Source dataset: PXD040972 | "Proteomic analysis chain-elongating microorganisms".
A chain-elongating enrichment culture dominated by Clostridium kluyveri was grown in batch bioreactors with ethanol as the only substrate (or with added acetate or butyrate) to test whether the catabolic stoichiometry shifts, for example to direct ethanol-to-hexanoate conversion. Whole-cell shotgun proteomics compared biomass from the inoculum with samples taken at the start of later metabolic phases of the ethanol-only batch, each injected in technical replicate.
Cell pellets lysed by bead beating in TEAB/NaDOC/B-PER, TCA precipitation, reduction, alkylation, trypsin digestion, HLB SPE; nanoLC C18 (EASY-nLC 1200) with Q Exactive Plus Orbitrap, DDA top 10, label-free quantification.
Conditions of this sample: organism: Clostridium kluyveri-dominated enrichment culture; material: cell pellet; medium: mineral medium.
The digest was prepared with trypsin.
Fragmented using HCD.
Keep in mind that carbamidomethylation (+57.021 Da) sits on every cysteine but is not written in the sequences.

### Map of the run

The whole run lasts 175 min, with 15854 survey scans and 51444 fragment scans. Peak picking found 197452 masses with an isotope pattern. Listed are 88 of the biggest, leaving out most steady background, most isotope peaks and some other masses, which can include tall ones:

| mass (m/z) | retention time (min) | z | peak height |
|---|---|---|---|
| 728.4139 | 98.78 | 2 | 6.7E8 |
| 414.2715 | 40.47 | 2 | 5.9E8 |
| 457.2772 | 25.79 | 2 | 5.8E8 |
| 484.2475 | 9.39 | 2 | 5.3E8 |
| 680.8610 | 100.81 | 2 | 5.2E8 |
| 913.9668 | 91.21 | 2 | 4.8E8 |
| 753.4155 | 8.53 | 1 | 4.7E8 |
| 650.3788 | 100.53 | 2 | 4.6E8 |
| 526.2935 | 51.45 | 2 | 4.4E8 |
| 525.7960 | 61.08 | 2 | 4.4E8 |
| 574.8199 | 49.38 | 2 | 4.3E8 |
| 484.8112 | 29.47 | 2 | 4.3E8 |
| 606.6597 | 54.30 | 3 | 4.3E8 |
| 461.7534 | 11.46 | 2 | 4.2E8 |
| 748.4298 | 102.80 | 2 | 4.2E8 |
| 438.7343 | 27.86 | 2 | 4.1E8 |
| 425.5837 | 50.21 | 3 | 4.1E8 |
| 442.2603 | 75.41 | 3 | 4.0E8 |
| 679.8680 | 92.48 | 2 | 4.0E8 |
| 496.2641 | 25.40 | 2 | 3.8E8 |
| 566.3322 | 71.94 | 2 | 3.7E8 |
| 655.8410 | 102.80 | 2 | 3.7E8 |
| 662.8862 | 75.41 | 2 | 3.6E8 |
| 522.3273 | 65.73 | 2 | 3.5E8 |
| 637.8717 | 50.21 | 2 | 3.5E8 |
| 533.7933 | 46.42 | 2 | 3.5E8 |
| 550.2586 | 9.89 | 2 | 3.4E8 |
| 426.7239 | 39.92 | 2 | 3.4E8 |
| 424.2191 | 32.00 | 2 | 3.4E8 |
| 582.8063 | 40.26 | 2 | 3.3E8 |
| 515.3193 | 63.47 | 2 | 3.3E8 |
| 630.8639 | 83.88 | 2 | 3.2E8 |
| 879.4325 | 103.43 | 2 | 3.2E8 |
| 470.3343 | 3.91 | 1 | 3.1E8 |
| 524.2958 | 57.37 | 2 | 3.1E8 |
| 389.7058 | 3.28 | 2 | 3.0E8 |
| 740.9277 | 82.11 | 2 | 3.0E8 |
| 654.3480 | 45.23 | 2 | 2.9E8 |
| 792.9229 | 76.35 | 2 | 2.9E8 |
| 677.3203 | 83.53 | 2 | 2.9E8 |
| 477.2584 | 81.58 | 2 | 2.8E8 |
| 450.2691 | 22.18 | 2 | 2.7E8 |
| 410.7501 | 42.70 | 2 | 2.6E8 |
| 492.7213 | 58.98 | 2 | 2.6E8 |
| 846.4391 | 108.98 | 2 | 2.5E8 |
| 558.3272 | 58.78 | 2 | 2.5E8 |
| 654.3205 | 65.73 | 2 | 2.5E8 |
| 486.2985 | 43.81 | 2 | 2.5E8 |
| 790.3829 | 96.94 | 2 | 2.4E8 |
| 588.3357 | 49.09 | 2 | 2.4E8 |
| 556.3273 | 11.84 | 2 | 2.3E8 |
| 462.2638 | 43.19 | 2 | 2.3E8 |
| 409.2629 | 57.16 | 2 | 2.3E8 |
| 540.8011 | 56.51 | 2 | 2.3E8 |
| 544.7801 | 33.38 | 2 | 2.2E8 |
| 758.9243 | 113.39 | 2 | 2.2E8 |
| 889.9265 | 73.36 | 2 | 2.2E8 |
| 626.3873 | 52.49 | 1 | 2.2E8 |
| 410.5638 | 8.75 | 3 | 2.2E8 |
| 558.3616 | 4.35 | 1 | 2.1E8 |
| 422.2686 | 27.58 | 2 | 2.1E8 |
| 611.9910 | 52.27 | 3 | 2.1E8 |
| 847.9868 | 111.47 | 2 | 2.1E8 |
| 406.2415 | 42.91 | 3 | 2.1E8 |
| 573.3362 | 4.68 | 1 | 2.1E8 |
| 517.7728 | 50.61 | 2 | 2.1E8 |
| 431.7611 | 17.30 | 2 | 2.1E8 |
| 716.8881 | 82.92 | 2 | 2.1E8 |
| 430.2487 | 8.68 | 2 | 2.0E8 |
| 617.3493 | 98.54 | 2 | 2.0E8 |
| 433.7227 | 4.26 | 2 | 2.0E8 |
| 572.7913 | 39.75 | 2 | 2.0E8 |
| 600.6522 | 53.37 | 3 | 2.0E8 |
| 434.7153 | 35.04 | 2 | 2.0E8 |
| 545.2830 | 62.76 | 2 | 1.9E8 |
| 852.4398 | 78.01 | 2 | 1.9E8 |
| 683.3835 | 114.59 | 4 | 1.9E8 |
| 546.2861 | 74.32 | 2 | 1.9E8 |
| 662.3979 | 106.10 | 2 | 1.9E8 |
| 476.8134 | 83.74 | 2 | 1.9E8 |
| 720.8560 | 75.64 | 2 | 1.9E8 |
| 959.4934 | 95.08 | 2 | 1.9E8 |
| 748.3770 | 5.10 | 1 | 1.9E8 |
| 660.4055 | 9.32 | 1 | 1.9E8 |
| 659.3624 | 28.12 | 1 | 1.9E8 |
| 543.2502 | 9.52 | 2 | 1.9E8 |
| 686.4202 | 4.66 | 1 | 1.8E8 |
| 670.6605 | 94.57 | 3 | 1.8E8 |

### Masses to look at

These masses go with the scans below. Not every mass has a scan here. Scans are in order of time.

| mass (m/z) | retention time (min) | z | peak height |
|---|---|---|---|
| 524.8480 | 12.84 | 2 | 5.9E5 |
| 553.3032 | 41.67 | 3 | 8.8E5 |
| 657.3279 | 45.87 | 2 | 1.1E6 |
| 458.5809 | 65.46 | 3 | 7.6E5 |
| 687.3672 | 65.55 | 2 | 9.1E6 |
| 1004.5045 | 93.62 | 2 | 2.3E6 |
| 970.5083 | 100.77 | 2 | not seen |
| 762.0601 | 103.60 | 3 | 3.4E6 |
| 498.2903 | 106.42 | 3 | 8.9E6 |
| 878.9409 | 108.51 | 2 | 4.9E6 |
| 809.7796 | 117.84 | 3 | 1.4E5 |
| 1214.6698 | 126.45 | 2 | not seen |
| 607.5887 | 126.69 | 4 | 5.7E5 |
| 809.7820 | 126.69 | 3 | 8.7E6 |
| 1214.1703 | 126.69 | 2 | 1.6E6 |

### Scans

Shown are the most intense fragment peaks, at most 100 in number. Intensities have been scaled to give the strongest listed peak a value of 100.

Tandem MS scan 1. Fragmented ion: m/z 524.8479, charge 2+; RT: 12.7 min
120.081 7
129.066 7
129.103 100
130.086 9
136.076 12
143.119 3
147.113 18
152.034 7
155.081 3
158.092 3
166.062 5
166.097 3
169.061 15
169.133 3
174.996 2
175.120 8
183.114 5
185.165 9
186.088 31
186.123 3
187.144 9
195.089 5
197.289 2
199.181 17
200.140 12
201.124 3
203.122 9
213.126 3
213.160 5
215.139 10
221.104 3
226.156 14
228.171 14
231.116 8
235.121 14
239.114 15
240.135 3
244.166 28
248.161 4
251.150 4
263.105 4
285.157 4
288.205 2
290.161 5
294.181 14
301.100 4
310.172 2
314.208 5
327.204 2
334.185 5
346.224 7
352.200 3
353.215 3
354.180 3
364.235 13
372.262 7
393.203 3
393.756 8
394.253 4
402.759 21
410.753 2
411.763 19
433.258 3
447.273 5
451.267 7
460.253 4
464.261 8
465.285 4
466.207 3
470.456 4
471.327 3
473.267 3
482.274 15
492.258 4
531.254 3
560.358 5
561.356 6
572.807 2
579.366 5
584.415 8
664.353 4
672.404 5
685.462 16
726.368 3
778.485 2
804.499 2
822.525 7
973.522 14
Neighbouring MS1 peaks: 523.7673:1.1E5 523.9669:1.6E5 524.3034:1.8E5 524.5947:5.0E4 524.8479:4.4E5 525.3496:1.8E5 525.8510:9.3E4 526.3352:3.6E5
Marked peaks:
129.103: y1-18
130.086: y1-17
147.113: y1
199.181: a2
226.156: y2-18
244.166: y2
314.208: int. TIV
334.185: int. IHT-18
346.224: b3-18
352.200: int. IHT
364.235: b3
372.262: y3
402.759: y7-18^2
411.763: y7^2
447.273: b4-18
451.267: int. HTIV
465.285: b4
471.327: y4
560.358: b5-18
584.415: y5
685.462: y6
822.525: y7
Best match: LIHTIVKPK
Confidence in the match: very high

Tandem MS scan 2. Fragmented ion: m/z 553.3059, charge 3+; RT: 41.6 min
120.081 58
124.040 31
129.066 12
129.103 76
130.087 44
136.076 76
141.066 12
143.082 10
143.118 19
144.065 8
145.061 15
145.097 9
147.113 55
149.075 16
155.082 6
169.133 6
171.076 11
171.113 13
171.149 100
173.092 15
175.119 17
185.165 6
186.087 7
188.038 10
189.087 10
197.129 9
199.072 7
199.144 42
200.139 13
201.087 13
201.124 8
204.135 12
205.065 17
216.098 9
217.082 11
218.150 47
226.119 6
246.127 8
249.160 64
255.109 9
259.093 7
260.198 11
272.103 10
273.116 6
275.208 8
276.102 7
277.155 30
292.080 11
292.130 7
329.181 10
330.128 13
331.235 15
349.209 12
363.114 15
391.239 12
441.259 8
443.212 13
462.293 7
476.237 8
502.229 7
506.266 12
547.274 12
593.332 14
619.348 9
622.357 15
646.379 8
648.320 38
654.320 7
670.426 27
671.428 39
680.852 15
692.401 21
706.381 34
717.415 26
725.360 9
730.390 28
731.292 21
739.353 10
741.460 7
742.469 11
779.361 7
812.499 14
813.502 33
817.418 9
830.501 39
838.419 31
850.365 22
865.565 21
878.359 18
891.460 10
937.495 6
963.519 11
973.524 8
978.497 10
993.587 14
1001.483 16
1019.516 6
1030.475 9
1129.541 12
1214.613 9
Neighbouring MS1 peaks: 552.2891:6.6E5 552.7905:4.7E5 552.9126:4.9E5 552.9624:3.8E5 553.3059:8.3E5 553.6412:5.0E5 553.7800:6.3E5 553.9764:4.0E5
Marked peaks: no assignments
Best match: not identified

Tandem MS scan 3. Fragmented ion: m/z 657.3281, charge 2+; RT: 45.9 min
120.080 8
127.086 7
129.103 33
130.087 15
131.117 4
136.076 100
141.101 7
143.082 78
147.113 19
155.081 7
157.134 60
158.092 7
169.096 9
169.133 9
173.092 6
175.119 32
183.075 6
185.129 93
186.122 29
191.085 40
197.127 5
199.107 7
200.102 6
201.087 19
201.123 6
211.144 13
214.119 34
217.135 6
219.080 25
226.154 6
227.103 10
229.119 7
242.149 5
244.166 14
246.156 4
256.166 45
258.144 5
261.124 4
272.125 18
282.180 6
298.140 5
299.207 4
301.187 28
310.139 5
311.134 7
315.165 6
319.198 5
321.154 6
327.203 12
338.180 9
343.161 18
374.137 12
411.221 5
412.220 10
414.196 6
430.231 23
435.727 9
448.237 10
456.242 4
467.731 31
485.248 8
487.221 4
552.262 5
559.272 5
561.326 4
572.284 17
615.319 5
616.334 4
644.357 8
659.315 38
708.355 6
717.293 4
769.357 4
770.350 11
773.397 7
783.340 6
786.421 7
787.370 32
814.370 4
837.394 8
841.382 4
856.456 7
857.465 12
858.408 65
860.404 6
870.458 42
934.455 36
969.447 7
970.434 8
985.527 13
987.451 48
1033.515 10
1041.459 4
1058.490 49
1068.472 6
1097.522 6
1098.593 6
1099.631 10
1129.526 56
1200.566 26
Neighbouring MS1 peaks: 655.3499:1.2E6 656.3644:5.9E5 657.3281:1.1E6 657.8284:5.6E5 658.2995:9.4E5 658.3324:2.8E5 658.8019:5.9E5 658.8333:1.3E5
Marked peaks:
120.080: imm F
136.076: imm Y
143.082: int. AA
157.134: a2
158.092: y1-17
173.092: int. AE-28
175.119: y1
183.075: int. AE-18
185.129: b2
200.102: int. AQ
201.087: int. AE
214.119: int. AAA
256.166: b3
272.125: int. AAE
299.207: a4
321.154: y2-17
327.203: b4
338.180: y2
343.161: int. AAAE
456.242: b5
485.248: y3
572.284: y4
659.315: y5
769.357: y6-18
770.350: y6-17
787.370: y6
841.382: y7-17
858.408: y7
969.447: y8-18
970.434: y8-17
987.451: y8
1041.459: y9-17
1058.490: y9
1129.526: y10
1200.566: y11
Best match: IAAAEAQSSFYR
Confidence in the match: very high

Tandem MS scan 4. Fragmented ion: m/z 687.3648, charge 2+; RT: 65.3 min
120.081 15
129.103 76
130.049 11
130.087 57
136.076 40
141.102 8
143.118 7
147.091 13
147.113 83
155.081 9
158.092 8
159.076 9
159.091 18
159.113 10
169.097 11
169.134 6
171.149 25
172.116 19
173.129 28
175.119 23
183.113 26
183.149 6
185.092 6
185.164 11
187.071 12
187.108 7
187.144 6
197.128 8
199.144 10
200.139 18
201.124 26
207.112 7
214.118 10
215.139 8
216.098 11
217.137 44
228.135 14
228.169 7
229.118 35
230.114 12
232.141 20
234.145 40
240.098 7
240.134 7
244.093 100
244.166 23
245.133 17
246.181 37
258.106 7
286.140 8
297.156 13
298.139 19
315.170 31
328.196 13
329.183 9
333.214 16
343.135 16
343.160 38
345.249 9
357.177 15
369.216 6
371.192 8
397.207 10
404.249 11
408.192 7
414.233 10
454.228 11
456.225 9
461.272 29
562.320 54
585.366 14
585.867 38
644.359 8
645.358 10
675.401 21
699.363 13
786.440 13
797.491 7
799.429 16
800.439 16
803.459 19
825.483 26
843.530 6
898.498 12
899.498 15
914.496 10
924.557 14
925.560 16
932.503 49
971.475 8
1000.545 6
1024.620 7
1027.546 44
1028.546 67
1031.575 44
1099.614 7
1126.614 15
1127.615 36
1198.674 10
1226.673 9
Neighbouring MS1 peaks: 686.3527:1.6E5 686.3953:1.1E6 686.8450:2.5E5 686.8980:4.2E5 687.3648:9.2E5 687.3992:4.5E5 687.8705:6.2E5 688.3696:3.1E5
Marked peaks:
129.103: y1-18
130.087: y1-17
147.113: y1
216.098: a3
228.135: int. GAV
230.114: int. TGA
234.145: y2
244.093: b3
286.140: int. GEV
329.183: int. TGAV
333.214: y3
343.160: b4
357.177: int. VEQ
371.192: int. EQI
404.249: y4
461.272: y5
562.320: y6
675.401: y7
786.440: y8-17
803.459: y8
914.496: y9-18
932.503: y9
1031.575: y10
Best match: GGEVVEQITGAVSK
Confidence in the match: very high

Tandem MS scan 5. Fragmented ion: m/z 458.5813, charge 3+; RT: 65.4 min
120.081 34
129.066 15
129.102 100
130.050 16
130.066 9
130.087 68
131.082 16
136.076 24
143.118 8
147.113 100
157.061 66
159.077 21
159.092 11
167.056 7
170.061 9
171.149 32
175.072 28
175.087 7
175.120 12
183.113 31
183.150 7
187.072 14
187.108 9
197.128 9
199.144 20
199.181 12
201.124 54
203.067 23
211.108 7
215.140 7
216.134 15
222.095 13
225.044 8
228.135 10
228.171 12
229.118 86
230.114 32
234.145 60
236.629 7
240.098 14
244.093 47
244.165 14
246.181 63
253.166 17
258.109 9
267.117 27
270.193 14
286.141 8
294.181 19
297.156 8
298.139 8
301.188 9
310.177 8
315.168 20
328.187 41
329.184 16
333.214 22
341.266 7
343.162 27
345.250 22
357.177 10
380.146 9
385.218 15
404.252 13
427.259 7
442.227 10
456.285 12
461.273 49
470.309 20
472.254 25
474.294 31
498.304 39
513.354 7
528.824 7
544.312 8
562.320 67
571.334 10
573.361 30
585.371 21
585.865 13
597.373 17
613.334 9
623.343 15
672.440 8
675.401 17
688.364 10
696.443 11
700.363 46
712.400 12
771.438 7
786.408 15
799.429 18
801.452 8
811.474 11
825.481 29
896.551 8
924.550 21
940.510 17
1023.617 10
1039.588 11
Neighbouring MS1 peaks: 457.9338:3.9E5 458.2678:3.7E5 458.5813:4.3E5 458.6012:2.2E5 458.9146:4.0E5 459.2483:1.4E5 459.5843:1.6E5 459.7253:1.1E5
Same neutral mass as scan 4, in a different charge state and at about the same time. Shared peaks include that scan's b4, y1, y2, y3, y4, y5, y6 and y7.
Marked peaks:
129.102: y1-18
130.087: y1-17
147.113: y1
216.134: y2-18
228.135: int. GAV
230.114: int. TGA
234.145: y2
244.093: b3
286.141: int. GEV
310.177: int. EVV-18
315.168: a4
328.187: int. EVV
329.184: int. TGAV
333.214: y3
343.162: b4
357.177: int. VEQ
404.252: y4
442.227: b5
461.273: y5
544.312: y6-18
562.320: y6
675.401: y7
Best match: GGEVVEQITGAVSK
Confidence in the match: very high

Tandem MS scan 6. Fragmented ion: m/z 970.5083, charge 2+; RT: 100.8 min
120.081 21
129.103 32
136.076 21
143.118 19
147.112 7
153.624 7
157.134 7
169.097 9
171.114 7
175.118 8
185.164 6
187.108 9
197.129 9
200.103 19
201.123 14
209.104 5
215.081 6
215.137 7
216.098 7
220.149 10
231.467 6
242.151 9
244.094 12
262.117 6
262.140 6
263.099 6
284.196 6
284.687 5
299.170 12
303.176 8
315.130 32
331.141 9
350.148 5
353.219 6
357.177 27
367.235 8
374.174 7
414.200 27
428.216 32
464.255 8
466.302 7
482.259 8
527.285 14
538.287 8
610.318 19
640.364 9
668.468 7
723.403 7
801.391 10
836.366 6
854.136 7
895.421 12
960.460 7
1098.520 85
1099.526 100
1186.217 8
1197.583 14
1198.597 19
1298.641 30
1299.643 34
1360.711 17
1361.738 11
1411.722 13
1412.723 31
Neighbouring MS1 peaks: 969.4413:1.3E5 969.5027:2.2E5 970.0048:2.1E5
Marked peaks:
120.081: imm F
136.076: imm Y
175.118: y1
201.123: a2
284.196: int. AVI
299.170: int. QAV
303.176: y2
315.130: int. DQA
357.177: b3
414.200: int. DQAV
428.216: b4
527.285: b5
640.364: b6
723.403: b7-18
1098.520: y9
1099.526: y9+i
1197.583: y10
1198.597: y10+i
1298.641: y11
1299.643: y11+i
1411.722: y12
1412.723: y12+i
Best match: IDQAVITVPAYFTSEQR picked at isotope +2
Confidence in the match: very high

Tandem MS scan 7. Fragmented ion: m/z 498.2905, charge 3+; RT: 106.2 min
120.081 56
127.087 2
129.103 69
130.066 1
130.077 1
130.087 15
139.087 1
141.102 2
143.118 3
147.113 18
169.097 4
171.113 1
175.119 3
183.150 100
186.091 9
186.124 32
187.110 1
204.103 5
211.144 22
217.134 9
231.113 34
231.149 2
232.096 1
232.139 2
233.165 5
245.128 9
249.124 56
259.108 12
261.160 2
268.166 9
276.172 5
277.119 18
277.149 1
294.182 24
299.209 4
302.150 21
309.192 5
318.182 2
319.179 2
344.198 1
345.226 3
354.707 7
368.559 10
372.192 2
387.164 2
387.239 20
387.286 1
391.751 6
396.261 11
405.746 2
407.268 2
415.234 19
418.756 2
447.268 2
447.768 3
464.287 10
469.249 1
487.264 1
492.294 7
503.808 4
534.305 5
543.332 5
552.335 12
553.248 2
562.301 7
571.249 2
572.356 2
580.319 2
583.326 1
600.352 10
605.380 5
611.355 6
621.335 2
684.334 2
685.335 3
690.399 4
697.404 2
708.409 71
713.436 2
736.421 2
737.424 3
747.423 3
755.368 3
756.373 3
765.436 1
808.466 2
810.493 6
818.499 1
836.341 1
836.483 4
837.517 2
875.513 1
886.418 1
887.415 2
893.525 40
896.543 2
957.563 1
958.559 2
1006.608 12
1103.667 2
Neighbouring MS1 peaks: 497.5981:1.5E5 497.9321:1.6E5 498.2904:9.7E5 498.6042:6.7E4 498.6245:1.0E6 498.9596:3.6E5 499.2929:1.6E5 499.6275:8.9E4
Marked peaks:
120.081: imm F
129.103: y1-18
130.087: y1-17
143.118: int. IG-28
147.113: y1
171.113: int. IG
183.150: int. LP-28
186.124: int. GK
211.144: int. LP
217.134: int. PF-28
233.165: int. FL-28
245.128: int. PF
249.124: a2
259.108: b2-18
261.160: int. FL
268.166: int. PIG
276.172: y2-18
277.119: b2
294.182: y2
299.209: int. IGK
302.150: int. PFG
318.182: int. FGI
354.707: y6^2
368.559: y10^3
372.192: b3-18
396.261: int. PIGK
407.268: y3
415.234: int. PFGI
418.756: y7^2
447.268: y8^2
464.287: y4
469.249: b4-18
503.808: y9^2
552.335: y10^2
562.301: int. PFGIF
611.355: y5
708.409: y6
893.525: y8
1006.608: y9
1103.667: y10
Best match: EFLPIGKPFGIFK
Confidence in the match: very high

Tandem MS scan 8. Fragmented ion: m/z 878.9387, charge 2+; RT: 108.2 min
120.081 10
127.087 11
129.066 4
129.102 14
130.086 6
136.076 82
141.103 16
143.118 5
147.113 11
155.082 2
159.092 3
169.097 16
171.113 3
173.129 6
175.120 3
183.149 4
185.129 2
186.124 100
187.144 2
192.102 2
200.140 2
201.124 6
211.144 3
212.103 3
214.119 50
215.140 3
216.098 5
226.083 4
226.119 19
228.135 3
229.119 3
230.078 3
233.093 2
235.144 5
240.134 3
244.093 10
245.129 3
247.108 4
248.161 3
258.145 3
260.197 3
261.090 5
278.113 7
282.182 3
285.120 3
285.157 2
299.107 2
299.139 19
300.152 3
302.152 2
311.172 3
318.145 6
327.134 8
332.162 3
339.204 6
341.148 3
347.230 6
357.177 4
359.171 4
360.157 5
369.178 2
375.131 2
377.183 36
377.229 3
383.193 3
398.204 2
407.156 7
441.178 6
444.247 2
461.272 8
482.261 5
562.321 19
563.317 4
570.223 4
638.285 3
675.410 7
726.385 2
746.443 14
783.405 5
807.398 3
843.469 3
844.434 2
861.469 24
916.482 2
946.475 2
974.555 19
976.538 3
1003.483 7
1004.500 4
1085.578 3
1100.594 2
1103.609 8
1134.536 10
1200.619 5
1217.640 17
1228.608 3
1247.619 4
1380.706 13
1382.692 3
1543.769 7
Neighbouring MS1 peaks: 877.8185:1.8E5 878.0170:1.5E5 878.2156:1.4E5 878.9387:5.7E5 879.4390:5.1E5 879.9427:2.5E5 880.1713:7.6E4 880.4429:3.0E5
Marked peaks:
129.102: y1-18
130.086: y1-17
136.076: imm Y
147.113: y1
173.129: int. SI-28
185.129: int. AL
186.124: a2
187.144: int. LT-28
201.124: int. SI
214.119: b2
215.140: int. LT
216.098: int. TN
226.083: int. NE-18
229.119: int. ID
244.093: int. NE
260.197: y2
278.113: int. YN
299.139: int. YY-28
327.134: int. YY
347.230: y3
357.177: int. NEI
359.171: b3-18
360.157: b3-17
377.183: b3
407.156: int. YNE
441.178: int. YYN
444.247: y4-17
461.272: y4
562.321: y5
570.223: int. YYNE
675.410: y6
746.443: y7
861.469: y8
974.555: y9
1085.578: y10-18
1200.619: y11-17
1217.640: y11
1380.706: y12
1543.769: y13
Best match: NVYYNEIDALTNSIK
Confidence in the match: very high

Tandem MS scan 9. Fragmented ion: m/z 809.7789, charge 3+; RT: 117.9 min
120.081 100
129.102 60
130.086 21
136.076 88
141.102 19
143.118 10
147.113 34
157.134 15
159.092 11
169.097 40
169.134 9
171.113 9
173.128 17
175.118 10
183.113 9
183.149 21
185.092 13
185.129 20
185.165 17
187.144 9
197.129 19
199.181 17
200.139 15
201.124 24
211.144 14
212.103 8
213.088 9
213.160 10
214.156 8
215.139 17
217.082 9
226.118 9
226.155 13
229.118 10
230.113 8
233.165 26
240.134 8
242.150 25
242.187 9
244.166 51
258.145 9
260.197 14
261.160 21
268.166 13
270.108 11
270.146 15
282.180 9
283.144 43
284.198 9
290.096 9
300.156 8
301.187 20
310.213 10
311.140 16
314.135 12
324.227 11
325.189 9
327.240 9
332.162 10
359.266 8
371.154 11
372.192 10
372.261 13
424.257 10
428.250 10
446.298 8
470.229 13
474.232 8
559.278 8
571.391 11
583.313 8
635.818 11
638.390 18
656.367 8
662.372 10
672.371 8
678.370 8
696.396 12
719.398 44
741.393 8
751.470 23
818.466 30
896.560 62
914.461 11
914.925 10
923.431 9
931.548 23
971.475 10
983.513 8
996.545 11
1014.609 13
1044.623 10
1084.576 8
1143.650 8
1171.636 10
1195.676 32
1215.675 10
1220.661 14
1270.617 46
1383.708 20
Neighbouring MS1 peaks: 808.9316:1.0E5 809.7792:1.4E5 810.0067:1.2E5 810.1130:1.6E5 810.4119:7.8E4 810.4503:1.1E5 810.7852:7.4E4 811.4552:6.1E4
Marked peaks:
129.102: y1-18
130.086: y1-17
147.113: y1
215.139: y4-17^2
242.187: y2-18
260.197: y2
270.108: b3-18
359.266: y3
446.298: y4
635.818: b12^2
662.372: y6
719.398: y7
818.466: y8
914.461: b8
931.548: y9
971.475: b9
1044.623: y10
1084.576: b10
1270.617: b12
1383.708: b13
Best match: ASEEIIRDGIADIILVGSESVIK
Confidence in the match: high

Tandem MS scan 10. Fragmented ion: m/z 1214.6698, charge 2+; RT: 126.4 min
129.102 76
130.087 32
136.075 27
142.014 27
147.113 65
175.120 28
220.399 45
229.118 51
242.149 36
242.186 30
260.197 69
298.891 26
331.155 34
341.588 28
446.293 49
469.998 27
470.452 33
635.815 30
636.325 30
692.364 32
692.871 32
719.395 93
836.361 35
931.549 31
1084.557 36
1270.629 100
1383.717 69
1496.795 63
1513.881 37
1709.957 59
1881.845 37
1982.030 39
Marked peaks:
129.102: y1-18
130.087: y1-17
147.113: y1
229.118: int. DI
242.149: int. GIA
242.186: y2-18
260.197: y2
446.293: y4
635.815: b12^2
692.364: b13^2
692.871: b13^2+i
719.395: y7
931.549: y9
1084.557: b10
1270.629: b12
1383.717: b13
1496.795: b14
1513.881: y15
1982.030: b19
Best match: ASEEIIRDGIADIILVGSESVIK picked at isotope +1
Confidence in the match: high

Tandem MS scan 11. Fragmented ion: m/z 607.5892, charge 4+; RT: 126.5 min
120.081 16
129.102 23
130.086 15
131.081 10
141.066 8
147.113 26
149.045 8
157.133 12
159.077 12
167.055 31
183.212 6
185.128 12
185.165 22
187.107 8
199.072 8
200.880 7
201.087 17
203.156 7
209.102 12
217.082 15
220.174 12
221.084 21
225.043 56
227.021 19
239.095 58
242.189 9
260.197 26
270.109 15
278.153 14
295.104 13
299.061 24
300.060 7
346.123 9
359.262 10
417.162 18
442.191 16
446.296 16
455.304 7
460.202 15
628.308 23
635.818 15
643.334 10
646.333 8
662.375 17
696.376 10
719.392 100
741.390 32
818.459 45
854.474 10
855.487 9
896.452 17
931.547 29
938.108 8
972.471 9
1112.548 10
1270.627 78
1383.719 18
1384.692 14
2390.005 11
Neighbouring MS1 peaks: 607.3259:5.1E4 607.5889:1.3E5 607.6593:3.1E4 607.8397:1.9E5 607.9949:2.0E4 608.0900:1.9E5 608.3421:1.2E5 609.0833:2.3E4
Same neutral mass as scan 9, in a different charge state, but 9 min later. The peaks in common include scan 9's y1, y2, y3, y4, y6, y7, y8 and y9.
Marked peaks:
129.102: y1-18
130.086: y1-17
131.081: a2
141.066: b2-18
147.113: y1
157.133: int. IA-28
159.077: b2
185.128: int. IA
187.107: int. SV
199.072: int. SE-18
217.082: int. SE
260.197: y2
270.109: b3-18
346.123: int. SEE
359.262: y3
417.162: b4
446.296: y4
635.818: b12^2
643.334: b6
662.375: y6
719.392: y7
818.459: y8
896.452: b8-18
931.547: y9
1270.627: b12
1383.719: b13
Best match: ASEEIIRDGIADIILVGSESVIK
Confidence in the match: very high

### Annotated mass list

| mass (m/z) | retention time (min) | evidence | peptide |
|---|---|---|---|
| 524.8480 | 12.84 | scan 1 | LIHTIVKPK |
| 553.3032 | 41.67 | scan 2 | no label |
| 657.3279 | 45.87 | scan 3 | IAAAEAQSSFYR |
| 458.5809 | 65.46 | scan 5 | GGEVVEQITGAVSK |
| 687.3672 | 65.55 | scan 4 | GGEVVEQITGAVSK |
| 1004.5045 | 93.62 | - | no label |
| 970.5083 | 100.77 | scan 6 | IDQAVITVPAYFTSEQR picked at isotope +2 |
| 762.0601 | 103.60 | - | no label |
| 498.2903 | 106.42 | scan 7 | EFLPIGKPFGIFK |
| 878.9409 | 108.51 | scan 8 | NVYYNEIDALTNSIK |
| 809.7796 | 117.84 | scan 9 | ASEEIIRDGIADIILVGSESVIK |
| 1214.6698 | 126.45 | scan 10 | ASEEIIRDGIADIILVGSESVIK picked at isotope +1 |
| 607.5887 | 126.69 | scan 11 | ASEEIIRDGIADIILVGSESVIK |
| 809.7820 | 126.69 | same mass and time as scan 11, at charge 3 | ASEEIIRDGIADIILVGSESVIK |
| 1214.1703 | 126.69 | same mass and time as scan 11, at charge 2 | ASEEIIRDGIADIILVGSESVIK |